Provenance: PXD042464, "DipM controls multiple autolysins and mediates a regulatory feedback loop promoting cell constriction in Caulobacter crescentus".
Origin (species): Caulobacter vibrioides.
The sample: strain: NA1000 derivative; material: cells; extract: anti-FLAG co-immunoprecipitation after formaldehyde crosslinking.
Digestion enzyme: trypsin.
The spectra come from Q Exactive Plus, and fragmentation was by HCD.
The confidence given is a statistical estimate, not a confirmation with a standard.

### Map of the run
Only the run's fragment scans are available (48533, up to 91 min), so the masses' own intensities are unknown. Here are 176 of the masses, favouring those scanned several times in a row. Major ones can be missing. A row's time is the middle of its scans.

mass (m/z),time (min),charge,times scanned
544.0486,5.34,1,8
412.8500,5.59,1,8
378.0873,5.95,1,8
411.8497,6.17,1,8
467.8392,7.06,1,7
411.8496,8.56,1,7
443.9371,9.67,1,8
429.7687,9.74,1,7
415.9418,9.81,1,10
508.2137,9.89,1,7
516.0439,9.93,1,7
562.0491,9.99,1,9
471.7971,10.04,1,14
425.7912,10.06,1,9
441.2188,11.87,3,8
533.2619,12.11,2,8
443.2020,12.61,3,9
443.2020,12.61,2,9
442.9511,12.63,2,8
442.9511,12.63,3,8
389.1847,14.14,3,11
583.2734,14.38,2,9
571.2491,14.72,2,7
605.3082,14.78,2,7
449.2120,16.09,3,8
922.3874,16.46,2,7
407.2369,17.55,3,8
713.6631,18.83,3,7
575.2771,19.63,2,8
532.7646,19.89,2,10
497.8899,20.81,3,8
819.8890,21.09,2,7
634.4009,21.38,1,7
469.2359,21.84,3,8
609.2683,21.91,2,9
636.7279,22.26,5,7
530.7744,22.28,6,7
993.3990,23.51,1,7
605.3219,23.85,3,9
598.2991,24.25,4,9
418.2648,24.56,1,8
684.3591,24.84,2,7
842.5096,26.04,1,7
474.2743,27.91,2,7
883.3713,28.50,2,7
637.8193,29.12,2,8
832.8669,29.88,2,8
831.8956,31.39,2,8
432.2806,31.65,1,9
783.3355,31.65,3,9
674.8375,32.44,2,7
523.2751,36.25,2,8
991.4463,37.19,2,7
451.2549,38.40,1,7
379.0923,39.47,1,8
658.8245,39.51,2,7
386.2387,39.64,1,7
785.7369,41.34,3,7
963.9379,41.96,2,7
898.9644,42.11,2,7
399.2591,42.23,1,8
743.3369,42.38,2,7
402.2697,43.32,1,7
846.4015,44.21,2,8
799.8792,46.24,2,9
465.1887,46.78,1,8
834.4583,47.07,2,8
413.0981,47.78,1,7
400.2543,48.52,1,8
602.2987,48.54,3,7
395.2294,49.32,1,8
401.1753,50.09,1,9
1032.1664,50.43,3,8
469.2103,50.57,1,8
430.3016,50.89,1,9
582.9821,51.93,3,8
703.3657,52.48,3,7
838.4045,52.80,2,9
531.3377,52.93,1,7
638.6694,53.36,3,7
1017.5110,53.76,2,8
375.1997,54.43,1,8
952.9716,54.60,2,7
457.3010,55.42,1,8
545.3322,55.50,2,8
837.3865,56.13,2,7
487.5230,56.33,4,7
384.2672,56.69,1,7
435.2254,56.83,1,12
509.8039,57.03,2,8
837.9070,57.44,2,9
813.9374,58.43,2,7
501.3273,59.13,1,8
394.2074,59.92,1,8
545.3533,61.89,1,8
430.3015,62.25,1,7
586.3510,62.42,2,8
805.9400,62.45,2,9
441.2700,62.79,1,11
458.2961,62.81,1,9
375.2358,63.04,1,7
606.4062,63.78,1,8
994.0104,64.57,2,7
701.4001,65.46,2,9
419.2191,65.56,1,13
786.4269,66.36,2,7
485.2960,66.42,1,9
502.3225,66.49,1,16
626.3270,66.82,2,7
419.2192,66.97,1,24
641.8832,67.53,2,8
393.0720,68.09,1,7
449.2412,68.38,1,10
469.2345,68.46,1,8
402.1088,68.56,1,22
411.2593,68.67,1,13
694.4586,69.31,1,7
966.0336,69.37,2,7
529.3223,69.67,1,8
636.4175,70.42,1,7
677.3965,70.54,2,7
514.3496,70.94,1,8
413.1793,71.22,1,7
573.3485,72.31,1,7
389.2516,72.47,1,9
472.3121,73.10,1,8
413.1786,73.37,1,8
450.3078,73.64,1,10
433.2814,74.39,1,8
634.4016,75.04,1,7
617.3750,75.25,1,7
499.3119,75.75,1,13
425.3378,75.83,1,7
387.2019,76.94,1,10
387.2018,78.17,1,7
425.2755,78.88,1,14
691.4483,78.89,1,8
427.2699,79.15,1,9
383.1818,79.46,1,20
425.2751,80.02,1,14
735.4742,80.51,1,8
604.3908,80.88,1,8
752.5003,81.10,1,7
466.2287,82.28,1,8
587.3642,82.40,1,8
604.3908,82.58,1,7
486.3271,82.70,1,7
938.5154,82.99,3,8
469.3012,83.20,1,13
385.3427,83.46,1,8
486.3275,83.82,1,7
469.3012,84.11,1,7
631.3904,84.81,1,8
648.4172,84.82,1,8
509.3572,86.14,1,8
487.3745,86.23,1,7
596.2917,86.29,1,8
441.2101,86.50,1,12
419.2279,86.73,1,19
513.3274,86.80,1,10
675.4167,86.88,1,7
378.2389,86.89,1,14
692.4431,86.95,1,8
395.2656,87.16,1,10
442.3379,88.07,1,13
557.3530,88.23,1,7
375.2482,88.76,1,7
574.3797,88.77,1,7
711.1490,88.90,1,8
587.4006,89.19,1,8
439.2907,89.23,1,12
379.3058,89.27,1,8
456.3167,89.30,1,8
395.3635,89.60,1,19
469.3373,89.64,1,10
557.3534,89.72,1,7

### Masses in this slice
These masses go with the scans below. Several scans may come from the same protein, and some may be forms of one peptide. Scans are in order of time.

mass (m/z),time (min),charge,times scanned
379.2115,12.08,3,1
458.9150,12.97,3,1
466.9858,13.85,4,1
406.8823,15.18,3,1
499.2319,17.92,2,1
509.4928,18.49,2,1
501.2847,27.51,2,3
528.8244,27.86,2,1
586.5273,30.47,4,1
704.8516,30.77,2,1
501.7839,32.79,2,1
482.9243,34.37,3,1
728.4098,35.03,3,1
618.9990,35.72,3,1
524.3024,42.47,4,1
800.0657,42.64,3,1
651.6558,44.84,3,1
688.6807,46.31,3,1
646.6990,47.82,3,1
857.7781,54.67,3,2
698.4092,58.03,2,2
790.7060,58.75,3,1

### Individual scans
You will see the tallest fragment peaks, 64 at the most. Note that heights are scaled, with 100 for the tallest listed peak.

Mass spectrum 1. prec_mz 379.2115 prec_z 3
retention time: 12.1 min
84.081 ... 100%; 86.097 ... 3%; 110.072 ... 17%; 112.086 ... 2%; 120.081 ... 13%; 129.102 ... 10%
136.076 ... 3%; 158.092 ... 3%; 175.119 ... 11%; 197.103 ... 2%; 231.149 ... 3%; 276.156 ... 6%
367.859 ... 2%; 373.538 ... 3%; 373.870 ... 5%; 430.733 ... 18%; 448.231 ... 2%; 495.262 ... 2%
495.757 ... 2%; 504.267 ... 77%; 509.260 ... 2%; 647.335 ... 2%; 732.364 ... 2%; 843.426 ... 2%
Ions assigned: 175.119 (y1), 647.335 (y5), 504.267 (y8^2+), 430.733 (b7^2+), 158.092 (y1-NH3), 495.262 (y8-H2O^2+), 495.757 (y8-NH3^2+), 843.426 (b7-NH3), 373.538 (prec-NH3^3+), 84.081 (immonium K-NH3), 86.097 (immonium L/I), 112.086 (immonium R-NH3), 120.081 (immonium F)
Best hit: KFGREELTR, 0.99
Protein: Glutamate synthase [NADPH] large chain (gltB, A0A0H3CDU5)

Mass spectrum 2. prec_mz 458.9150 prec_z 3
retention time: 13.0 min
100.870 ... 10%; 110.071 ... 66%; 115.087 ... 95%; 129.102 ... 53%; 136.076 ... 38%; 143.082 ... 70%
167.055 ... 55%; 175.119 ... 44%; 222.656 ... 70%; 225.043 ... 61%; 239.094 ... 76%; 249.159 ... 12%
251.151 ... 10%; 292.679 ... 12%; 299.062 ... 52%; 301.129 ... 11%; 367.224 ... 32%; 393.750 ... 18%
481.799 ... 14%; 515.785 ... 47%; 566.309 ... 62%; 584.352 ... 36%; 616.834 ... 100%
Ions assigned: 175.119 (y1), 222.656 (y3^2+), 393.750 (y6^2+), 515.785 (y8^2+), 566.309 (y9^2+), 616.834 (y10^2+), 143.082 (b2), 115.087 (a2)
Best hit: AATTDEVKDLRR, 0.99
Protein: Transposase (CCNA_00661, A0A0H3C6B3)

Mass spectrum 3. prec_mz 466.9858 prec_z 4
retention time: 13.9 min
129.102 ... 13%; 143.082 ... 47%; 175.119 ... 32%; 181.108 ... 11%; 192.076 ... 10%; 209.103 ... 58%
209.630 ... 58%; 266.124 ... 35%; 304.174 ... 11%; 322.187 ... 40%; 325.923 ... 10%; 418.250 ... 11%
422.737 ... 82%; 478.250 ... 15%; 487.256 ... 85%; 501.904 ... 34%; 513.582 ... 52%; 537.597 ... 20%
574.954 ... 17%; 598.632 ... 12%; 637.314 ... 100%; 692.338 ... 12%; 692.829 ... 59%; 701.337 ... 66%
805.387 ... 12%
Ions assigned: 175.119 (y1), 418.250 (y3), 209.630 (y3^2+), 422.737 (y7^2+), 487.256 (y8^2+), 637.314 (y12^2+), 701.337 (y13^2+), 513.582 (y14^3+), 805.387 (y15^2+), 574.954 (y16^3+), 598.632 (y17^3+), 143.082 (b2), 478.250 (y8-H2O^2+), 692.338 (y13-H2O^2+), 692.829 (y13-NH3^2+), 181.108 (internal-AH-CO), 209.103 (internal-AH), 266.124 (internal-HQ), 322.187 (internal-LAH)
Best hit: AALAHQGGADEPLTDSRR, 0.99
Protein: Fumarylacetoacetate (FAA) hydrolase family protein (CCNA_01486, A0A0H3C821)

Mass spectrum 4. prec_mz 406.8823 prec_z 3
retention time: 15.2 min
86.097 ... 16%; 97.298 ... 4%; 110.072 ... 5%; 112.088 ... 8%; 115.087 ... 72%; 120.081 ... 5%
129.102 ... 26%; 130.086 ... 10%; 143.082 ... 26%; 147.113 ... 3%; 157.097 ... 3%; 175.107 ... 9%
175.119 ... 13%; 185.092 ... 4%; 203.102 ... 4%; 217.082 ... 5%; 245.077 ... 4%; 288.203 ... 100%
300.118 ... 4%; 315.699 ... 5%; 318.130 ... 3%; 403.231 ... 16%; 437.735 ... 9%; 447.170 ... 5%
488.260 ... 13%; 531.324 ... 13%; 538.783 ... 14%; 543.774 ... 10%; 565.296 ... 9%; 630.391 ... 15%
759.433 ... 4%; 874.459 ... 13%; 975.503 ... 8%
Relative to scan 2, this peptide measures about 156.10 Da lighter. Shared peaks include that scan's b2 and y1. Moved by the same mass, divided by the ion's charge: that scan's y6^2+ to 315.699 (y5^2+ here), y8^2+ to 437.735 (y7^2+ here), y9^2+ to 488.260 (y8^2+ here), y10^2+ to 538.783 (y9^2+ here).
Ions assigned: 175.119 (y1), 288.203 (y2), 403.231 (y3), 531.324 (y4), 630.391 (y5), 315.699 (y5^2+), 759.433 (y6), 874.459 (y7), 437.735 (y7^2+), 975.503 (y8), 488.260 (y8^2+), 538.783 (y9^2+), 143.082 (b2), 565.296 (y10-H2O^2+), 115.087 (a2), 175.107 (internal-TT-CO), 185.092 (internal-TT-H2O), 203.102 (internal-TT), 217.082 (internal-TD), 245.077 (internal-DE), 300.118 (internal-TTD-H2O), 318.130 (internal-TTD), 447.170 (internal-TTDE), 86.097 (immonium L/I), 112.088 (immonium R-NH3)
Best hit: AATTDEVKDLR, 0.99
Protein: Transposase (CCNA_00661, A0A0H3C6B3)

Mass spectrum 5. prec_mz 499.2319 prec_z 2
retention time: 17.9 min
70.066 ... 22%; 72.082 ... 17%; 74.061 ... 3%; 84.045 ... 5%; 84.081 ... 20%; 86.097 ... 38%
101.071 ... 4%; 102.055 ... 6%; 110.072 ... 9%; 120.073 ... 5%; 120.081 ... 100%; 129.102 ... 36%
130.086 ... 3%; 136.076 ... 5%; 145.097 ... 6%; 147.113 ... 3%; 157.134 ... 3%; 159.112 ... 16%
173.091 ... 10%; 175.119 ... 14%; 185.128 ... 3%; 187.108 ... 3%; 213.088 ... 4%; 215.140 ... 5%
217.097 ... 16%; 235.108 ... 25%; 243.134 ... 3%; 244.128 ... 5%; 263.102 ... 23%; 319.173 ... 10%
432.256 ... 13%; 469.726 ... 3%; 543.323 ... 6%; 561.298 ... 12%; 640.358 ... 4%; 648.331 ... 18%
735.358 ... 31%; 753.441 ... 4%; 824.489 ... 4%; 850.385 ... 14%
Ions assigned: 175.119 (y1), 319.173 (y3), 432.256 (y4), 561.298 (y5), 648.331 (y6), 735.358 (y7), 850.385 (y8), 263.102 (b2), 235.108 (a2), 215.140 (internal-EI-CO), 243.134 (internal-EI), 84.045 (immonium E-H2O), 86.097 (immonium L/I), 102.055 (immonium E), 120.081 (immonium F)
Best hit: FDSSEISGR, 0.99
Protein: 2-polyprenyl-6-methoxyphenol hydroxylase (CCNA_00106, A0A0H3C4H9)

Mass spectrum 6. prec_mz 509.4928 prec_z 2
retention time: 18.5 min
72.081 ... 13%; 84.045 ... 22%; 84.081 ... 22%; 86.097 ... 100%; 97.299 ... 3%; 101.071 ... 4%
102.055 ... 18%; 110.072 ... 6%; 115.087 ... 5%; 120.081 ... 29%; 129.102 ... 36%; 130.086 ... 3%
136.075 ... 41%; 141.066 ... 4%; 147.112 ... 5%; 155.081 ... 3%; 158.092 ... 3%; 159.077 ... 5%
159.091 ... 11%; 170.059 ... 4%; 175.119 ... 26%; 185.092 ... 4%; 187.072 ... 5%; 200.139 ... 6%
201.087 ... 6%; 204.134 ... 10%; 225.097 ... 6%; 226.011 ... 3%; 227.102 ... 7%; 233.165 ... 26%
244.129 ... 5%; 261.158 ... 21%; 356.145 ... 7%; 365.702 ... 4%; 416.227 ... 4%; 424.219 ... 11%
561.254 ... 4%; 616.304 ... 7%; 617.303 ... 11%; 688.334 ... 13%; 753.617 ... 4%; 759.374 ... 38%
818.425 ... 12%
Ions assigned: -
Best hit: none found

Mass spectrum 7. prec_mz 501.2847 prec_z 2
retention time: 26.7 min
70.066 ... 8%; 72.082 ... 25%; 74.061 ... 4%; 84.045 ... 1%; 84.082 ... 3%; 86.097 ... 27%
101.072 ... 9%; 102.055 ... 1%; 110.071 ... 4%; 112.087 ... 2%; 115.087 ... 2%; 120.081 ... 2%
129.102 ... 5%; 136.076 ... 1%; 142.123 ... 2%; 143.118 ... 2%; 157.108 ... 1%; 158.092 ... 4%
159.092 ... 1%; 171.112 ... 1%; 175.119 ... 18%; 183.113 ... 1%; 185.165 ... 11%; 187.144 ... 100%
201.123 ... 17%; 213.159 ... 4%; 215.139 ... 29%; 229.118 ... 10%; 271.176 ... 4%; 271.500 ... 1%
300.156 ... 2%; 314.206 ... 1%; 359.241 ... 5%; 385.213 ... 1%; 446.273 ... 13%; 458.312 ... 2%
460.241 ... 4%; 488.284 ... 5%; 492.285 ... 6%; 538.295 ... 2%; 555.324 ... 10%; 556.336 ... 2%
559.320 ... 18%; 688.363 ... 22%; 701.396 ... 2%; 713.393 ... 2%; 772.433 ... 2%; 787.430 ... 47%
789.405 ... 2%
Ions assigned: 175.119 (y1), 359.241 (y3), 488.284 (y4), 559.320 (y5), 688.363 (y6), 787.430 (y7), 215.139 (b2), 314.206 (b3), 157.108 (y1-H2O), 158.092 (y1-NH3), 271.176 (y2-NH3), 385.213 (y7-H2O^2+), 74.061 (a1), 187.144 (a2), 492.285 (prec-H2O^2+), 185.165 (internal-IV-CO), 201.123 (internal-VE-CO), 213.159 (internal-IV), 229.118 (internal-VE), 300.156 (internal-VEA), 72.082 (immonium V), 84.045 (immonium E-H2O), 86.097 (immonium L/I), 102.055 (immonium E), 112.087 (immonium R-NH3)
Best hit: TIVEAEALR, 0.99
Protein: Glutamate synthase [NADPH] large chain (gltB, A0A0H3CDU5)

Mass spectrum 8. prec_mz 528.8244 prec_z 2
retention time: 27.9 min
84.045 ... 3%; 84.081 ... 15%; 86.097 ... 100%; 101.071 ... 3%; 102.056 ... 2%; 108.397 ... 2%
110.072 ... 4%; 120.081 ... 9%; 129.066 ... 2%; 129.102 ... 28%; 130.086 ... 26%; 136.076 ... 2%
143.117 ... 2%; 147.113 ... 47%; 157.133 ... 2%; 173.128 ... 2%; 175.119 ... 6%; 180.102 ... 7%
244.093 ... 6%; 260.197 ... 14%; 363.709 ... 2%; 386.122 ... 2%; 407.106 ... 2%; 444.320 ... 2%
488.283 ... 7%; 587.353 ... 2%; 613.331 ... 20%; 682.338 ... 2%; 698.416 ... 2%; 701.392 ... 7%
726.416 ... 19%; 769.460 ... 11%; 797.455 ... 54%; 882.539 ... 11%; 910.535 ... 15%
Ions assigned: 147.113 (y1), 260.197 (y2), 444.320 (y4), 613.331 (b5), 726.416 (b6), 363.709 (b6^2+), 797.455 (b7), 910.535 (b8), 129.102 (y1-H2O), 130.086 (y1-NH3), 698.416 (a6), 769.460 (a7), 882.539 (a8), 84.045 (immonium E-H2O), 84.081 (immonium K-NH3), 86.097 (immonium L/I), 102.056 (immonium E)
Best hit: REVVELAIK, 0.98
Protein: Glutamate synthase [NADPH] large chain (gltB, A0A0H3CDU5)
Probable co-eluting peptide: AGDLNVALER (2+), giving 129.066 (b2), 175.119 (y1), 244.093 (b3), 488.283 (y4), 587.353 (y5), 701.392 (y6)

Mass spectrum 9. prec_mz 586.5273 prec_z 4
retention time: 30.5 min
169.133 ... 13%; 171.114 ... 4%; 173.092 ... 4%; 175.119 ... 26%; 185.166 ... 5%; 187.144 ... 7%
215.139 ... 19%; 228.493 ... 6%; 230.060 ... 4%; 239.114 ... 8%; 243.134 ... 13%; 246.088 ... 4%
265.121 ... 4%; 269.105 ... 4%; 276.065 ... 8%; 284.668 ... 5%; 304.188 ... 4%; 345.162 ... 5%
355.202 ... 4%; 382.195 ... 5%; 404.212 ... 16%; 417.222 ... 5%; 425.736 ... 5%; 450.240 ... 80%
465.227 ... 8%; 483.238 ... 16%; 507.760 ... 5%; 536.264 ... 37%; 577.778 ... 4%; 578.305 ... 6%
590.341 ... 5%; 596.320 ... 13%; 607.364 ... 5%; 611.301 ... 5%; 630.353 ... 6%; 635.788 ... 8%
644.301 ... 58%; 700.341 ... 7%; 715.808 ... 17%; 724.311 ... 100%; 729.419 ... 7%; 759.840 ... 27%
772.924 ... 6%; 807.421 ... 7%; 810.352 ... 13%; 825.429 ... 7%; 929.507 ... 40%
Ions assigned: 175.119 (y1), 607.364 (y4), 304.188 (y4^2+), 450.240 (y6^2+), 507.760 (y7^2+), 536.264 (y8^2+), 644.301 (y10^2+), 724.311 (y11^2+), 759.840 (y12^2+), 810.352 (y13^2+), 382.195 (b3), 483.238 (b4), 596.320 (b5), 825.429 (b7), 590.341 (y4-NH3), 577.778 (y9-H2O^2+), 635.788 (y10-NH3^2+), 715.808 (y11-NH3^2+), 465.227 (b4-H2O), 578.305 (b5-H2O), 807.421 (b7-H2O), 404.212 (b7-H2O^2+), 173.092 (internal-TA), 187.144 (internal-TL-CO), 215.139 (internal-TL), 239.114 (internal-HT), 243.134 (internal-EL), 269.105 (internal-MH), 276.065 (internal-C[Carbamidomethyl]D)
Best hit: LMHTLQTAC[Carbamidomethyl]DTGDYELYRR, 0.99
Protein: Glutamate synthase [NADPH] large chain (gltB, A0A0H3CDU5)

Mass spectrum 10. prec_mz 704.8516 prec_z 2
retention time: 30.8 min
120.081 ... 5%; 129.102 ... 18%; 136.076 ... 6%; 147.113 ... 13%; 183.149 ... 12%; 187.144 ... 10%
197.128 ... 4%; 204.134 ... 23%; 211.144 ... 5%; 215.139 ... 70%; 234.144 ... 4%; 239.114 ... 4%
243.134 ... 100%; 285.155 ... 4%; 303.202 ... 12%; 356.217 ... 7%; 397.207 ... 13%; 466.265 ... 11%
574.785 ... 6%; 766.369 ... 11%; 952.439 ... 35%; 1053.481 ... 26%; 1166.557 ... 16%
Ions assigned: 147.113 (y1), 204.134 (y2), 303.202 (y3), 466.265 (y4), 766.369 (y7), 952.439 (y9), 1053.481 (y10), 1166.557 (y11), 243.134 (b2), 356.217 (b3), 129.102 (y1-H2O), 574.785 (y11-H2O^2+), 215.139 (a2), 136.076 (immonium Y)
Best hit: IELTGEANDYVGK, 0.99
Protein: Glutamate synthase [NADPH] large chain (gltB, A0A0H3CDU5)

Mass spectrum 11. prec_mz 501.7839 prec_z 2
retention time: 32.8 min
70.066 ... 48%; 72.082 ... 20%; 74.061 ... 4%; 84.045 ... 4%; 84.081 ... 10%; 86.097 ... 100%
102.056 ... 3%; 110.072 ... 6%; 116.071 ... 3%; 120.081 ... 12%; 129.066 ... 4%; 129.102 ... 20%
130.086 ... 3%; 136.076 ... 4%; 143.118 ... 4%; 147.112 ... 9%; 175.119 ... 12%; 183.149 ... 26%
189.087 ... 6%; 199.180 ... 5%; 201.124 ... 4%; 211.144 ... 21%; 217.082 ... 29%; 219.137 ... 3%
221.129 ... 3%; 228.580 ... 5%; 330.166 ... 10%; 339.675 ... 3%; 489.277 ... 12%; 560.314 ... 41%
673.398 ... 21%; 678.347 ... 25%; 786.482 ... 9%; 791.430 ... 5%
Ions assigned: 175.119 (y1), 489.277 (y4), 560.314 (y5), 673.398 (y6), 786.482 (y7), 217.082 (b2), 330.166 (b3), 74.061 (a1), 189.087 (a2), 72.082 (immonium V), 84.045 (immonium Q-NH3), 86.097 (immonium L/I)
Best hit: TDLLAQVSR, 0.99
Protein: Glutamate synthase [NADPH] large chain (gltB, A0A0H3CDU5)

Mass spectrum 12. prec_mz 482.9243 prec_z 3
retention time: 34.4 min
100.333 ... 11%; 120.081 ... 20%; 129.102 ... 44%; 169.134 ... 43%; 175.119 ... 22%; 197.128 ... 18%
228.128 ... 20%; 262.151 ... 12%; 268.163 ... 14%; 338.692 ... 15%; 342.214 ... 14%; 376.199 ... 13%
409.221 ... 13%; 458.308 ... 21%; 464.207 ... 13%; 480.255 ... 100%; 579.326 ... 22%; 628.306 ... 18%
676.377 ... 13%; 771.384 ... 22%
Ions assigned: 175.119 (y1), 262.151 (y2), 409.221 (y3), 480.255 (y4), 579.326 (y5), 676.377 (y6), 338.692 (y6^2+), 771.384 (b7), 628.306 (b12-NH3^2+), 169.134 (internal-PV-CO), 197.128 (internal-PV), 120.081 (immonium F)
Best hit: LKDEGLDPVAFSR, 0.98
Protein: NADH-ubiquinone oxidoreductase (CCNA_03538, A0A0H3CF78)

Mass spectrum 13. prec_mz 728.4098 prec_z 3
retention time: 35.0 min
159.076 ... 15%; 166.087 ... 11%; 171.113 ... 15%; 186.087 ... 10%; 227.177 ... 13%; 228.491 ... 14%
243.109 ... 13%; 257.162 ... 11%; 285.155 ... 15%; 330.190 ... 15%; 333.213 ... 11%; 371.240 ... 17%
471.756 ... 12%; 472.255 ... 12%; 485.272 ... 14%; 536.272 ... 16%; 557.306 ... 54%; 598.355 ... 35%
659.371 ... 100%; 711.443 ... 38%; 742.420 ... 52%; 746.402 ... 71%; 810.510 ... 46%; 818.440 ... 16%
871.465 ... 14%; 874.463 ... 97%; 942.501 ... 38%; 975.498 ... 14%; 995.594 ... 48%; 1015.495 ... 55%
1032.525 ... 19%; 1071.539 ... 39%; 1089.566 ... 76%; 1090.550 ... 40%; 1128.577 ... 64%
Ions assigned: 333.213 (y3), 659.371 (y6), 330.190 (y6^2+), 746.402 (y7), 874.463 (y9), 975.498 (y10), 1032.525 (y11), 1089.566 (y12), 485.272 (b5), 598.355 (b6), 711.443 (b7), 810.510 (b8), 995.594 (b11), 1015.495 (y11-NH3), 1071.539 (y12-H2O), 536.272 (y12-H2O^2+), 159.076 (internal-GT), 171.113 (internal-VA), 186.087 (internal-AGG), 227.177 (internal-IL), 285.155 (internal-VAGG)
Best hit: AKADVILVAGGVGGTGASPQTSVK, 0.90
Protein: Glutamate synthase [NADPH] large chain (gltB, A0A0H3CDU5)

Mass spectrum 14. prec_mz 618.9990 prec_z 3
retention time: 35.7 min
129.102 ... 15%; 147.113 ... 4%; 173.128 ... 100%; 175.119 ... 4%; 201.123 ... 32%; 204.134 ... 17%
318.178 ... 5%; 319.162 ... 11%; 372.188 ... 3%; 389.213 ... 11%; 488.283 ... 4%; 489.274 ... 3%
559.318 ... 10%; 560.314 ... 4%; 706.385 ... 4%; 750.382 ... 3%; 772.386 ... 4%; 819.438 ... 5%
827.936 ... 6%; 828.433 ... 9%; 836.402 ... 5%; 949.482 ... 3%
Ions assigned: 147.113 (y1), 204.134 (y2), 318.178 (y3), 389.213 (y4), 488.283 (y5), 559.318 (y6), 706.385 (y7), 827.936 (y16^2+), 201.123 (b2), 129.102 (y1-H2O), 372.188 (y4-NH3), 173.128 (a2), 828.433 (y16^2+ isotope)
Best hit: TVISANHQANLFAVANGK, 0.90
Protein: Phosphonates-binding protein (CCNA_00367, A0A0H3C4D8)

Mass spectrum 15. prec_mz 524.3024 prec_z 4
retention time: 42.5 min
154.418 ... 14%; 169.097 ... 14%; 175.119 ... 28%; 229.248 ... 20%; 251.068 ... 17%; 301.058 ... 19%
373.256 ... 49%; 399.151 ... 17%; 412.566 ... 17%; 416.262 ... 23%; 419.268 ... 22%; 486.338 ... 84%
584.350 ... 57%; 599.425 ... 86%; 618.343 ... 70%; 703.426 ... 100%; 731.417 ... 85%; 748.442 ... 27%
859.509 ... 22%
Ions assigned: 175.119 (y1), 373.256 (y3), 486.338 (y4), 599.425 (y5), 419.268 (y7^2+), 618.343 (y11^2+), 412.566 (y11^3+), 584.350 (b6), 731.417 (b7), 859.509 (b8), 703.426 (a7), 169.097 (internal-PA), 399.151 (internal-PADD)
Best hit: RLSIGGFKPADDTHLLVVR, 0.90
Protein: Phosphonates-binding protein (CCNA_00367, A0A0H3C4D8)

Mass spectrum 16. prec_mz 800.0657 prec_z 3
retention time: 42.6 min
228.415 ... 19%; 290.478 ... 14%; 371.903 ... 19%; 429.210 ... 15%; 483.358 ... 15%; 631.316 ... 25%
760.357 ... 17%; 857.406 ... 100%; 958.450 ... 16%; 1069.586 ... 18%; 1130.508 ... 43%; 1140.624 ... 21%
Ions assigned: 631.316 (y5), 760.357 (y6), 857.406 (y7), 429.210 (y7^2+), 958.450 (y8), 1130.508 (y10), 1069.586 (b8), 1140.624 (b9)
Best hit: LRQFFLTYAQGDTPEAEQQR, 0.90
Protein: Phosphonates-binding protein (CCNA_00367, A0A0H3C4D8)

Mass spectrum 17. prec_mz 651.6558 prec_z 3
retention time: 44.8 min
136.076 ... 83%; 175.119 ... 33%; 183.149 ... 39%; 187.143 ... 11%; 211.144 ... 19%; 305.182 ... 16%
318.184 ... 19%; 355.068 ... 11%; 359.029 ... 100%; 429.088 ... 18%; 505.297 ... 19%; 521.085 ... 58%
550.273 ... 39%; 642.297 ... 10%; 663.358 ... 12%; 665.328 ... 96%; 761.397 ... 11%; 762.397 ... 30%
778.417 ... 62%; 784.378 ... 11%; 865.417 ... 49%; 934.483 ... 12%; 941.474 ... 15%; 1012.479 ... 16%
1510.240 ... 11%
Ions assigned: 305.182 (y3), 505.297 (y5), 665.328 (y6), 778.417 (y7), 941.474 (y8), 550.273 (b5), 663.358 (b6), 865.417 (b8), 1012.479 (b9), 136.076 (immonium Y)
Best hit: VHAQNISDFYIC[Carbamidomethyl]SLSAK, 0.99
Protein: Glutamate synthase [NADPH] large chain (gltB, A0A0H3CDU5)

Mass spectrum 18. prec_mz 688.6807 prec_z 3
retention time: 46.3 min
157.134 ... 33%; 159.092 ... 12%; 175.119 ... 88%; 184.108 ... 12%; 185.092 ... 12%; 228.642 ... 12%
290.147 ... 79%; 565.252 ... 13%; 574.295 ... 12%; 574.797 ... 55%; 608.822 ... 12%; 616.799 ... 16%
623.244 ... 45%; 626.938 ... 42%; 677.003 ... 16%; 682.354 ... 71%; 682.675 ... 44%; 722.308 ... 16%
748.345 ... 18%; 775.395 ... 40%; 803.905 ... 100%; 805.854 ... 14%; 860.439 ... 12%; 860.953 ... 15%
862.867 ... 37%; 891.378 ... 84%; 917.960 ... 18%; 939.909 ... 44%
Ions assigned: 175.119 (y1), 608.822 (y11^2+), 682.354 (y12^2+), 775.395 (y13^2+), 803.905 (y14^2+), 860.439 (y15^2+), 917.960 (y16^2+), 682.675 (prec-H2O^3+), 159.092 (immonium W)
Best hit: QTDLGWFSNQSGLEAVRR, 0.90
Protein: Phosphonates-binding protein (CCNA_00367, A0A0H3C4D8)

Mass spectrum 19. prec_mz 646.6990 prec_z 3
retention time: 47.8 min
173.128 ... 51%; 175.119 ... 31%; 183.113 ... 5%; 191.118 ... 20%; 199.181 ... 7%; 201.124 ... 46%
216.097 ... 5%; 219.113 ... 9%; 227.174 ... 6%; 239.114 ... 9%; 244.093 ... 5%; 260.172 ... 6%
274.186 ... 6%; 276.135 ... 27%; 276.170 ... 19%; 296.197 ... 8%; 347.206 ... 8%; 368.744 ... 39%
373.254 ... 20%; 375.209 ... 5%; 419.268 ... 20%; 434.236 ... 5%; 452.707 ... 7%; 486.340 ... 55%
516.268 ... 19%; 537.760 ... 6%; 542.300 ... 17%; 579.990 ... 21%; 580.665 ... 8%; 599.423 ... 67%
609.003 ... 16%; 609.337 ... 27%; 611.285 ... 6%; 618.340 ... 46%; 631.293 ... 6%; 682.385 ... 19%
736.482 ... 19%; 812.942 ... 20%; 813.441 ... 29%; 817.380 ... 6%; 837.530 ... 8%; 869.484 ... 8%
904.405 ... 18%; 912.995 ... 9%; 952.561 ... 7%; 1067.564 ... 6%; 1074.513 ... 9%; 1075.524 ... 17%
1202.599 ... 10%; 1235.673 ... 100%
Compared with scan 15, the neutral mass is about 156.11 Da lighter. Shared peaks include that scan's y1, y3, y4, y5, y7^2+ and y11^2+.
Ions assigned: 175.119 (y1), 274.186 (y2), 373.254 (y3), 486.340 (y4), 599.423 (y5), 736.482 (y6), 368.744 (y6^2+), 837.530 (y7), 419.268 (y7^2+), 952.561 (y8), 1235.673 (y11), 618.340 (y11^2+), 682.385 (y12^2+), 812.942 (y15^2+), 542.300 (y15^3+), 869.484 (y16^2+), 579.990 (y16^3+), 912.995 (y17^2+), 609.003 (y17^3+), 201.124 (b2), 1202.599 (b12), 609.337 (y11-H2O^2+), 183.113 (b2-H2O), 296.197 (b3-H2O), 173.128 (a2), 199.181 (internal-LL-CO), 227.174 (internal-LL), 239.114 (internal-TH), 276.170 (internal-FK), 813.441 (y15^2+ isotope)
Best hit: LSIGGFKPADDTHLLVVR, 0.99
Protein: Phosphonates-binding protein (CCNA_00367, A0A0H3C4D8)

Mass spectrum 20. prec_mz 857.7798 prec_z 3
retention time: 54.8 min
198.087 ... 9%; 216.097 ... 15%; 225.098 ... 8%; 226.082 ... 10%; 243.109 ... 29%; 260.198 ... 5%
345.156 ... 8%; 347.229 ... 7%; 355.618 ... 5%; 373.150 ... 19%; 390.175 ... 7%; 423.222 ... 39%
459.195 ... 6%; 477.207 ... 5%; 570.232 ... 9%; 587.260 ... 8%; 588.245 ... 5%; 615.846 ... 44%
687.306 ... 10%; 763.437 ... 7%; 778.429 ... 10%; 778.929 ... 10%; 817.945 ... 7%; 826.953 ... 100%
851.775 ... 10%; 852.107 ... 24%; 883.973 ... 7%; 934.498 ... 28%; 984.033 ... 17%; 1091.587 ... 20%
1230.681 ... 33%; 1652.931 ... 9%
Ions assigned: 260.198 (y2), 347.229 (y3), 1230.681 (y11), 615.846 (y11^2+), 778.429 (y14^2+), 826.953 (y15^2+), 883.973 (y16^2+), 934.498 (y17^2+), 984.033 (y18^2+), 1091.587 (y20^2+), 243.109 (b2), 390.175 (b3), 477.207 (b4), 817.945 (y15-H2O^2+), 225.098 (b2-H2O), 226.082 (b2-NH3), 373.150 (b3-NH3), 459.195 (b4-H2O), 587.260 (b5-H2O), 588.245 (b5-NH3), 687.306 (b6-NH3), 851.775 (prec-H2O^3+), 852.107 (prec-NH3^3+), 198.087 (internal-SQ-H2O), 216.097 (internal-SQ), 423.222 (internal-PPID), 778.929 (y14^2+ isotope)
Best hit: QNFSQVTNPPIDPLRETGVMSLK, 0.99
Protein: Glutamate synthase [NADPH] large chain (gltB, A0A0H3CDU5)

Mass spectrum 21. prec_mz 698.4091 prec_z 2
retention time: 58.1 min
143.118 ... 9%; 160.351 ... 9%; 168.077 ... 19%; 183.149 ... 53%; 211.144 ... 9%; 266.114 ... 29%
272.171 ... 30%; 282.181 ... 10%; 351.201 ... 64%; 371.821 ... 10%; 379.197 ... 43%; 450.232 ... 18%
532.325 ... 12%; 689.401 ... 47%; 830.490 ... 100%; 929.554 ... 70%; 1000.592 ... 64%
Ions assigned: 272.171 (y2), 532.325 (y4), 830.490 (y7), 929.554 (y8), 1000.592 (y9), 168.077 (b2-H2O), 266.114 (b3-NH3), 379.197 (b4-NH3), 450.232 (b5-NH3), 689.401 (prec-H2O^2+), 183.149 (internal-PI-CO), 211.144 (internal-PI), 282.181 (internal-PIA)
Best hit: QGPIAVGQIFLPR, 0.90
Protein: Glutamate synthase [NADPH] large chain (gltB, A0A0H3CDU5)

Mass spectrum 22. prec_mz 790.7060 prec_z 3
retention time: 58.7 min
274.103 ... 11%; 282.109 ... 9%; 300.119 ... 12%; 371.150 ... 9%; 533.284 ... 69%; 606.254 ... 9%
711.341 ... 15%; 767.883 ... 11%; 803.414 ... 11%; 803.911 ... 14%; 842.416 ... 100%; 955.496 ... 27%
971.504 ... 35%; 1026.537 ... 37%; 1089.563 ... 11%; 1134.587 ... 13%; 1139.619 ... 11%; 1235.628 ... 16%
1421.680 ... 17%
Ions assigned: -
Best hit: no peptide assigned

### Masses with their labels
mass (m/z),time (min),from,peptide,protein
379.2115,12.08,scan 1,KFGREELTR,gltB
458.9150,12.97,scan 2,AATTDEVKDLRR,Transposase (A0A0H3C6B3)
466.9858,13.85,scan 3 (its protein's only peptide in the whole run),AALAHQGGADEPLTDSRR,Fumarylacetoacetate (FAA) hydrolase family protein (A0A0H3C821) (rests on one peptide)
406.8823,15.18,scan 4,AATTDEVKDLR,Transposase (A0A0H3C6B3)
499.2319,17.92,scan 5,FDSSEISGR,2-polyprenyl-6-methoxyphenol hydroxylase (A0A0H3C4H9)
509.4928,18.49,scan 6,unknown,-
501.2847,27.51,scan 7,TIVEAEALR,gltB
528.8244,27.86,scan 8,REVVELAIK,gltB
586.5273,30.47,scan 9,LMHTLQTAC[Carbamidomethyl]DTGDYELYRR,gltB
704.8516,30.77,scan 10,IELTGEANDYVGK,gltB
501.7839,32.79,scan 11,TDLLAQVSR,gltB
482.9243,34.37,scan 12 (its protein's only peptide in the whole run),LKDEGLDPVAFSR,NADH-ubiquinone oxidoreductase (A0A0H3CF78) (rests on one peptide)
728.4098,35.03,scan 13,AKADVILVAGGVGGTGASPQTSVK,gltB
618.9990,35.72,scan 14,TVISANHQANLFAVANGK,Phosphonates-binding protein (A0A0H3C4D8)
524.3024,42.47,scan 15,RLSIGGFKPADDTHLLVVR,Phosphonates-binding protein (A0A0H3C4D8)
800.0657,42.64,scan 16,LRQFFLTYAQGDTPEAEQQR,Phosphonates-binding protein (A0A0H3C4D8)
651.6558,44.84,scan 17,VHAQNISDFYIC[Carbamidomethyl]SLSAK,gltB
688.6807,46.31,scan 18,QTDLGWFSNQSGLEAVRR,Phosphonates-binding protein (A0A0H3C4D8)
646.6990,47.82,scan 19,LSIGGFKPADDTHLLVVR,Phosphonates-binding protein (A0A0H3C4D8)
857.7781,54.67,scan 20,QNFSQVTNPPIDPLRETGVMSLK,gltB
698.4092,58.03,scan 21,QGPIAVGQIFLPR,gltB
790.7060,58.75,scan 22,unknown,-

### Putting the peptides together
- Scans 1, 7, 8, 9, 10, 11, 13, 17, 20 and 21: 10 peptides of Glutamate synthase [NADPH] large chain (gltB, A0A0H3CDU5). These scans cover residues 44-52, 97-109, 120-128, 188-204, 465-473, 525-547, 823-841, 1045-1068, 1194-1202 and 1315-1327 of its 1508 residues.
- Scans 2 and 4: 2 peptides of Transposase (CCNA_00661, A0A0H3C6B3). These scans cover residues 102-113 of its 144 residues.
- Scans 14, 15, 16, 18 and 19: 5 peptides of Phosphonates-binding protein (CCNA_00367, A0A0H3C4D8). These scans cover residues 86-103, 180-197, 250-269 and 274-292 of its 341 residues.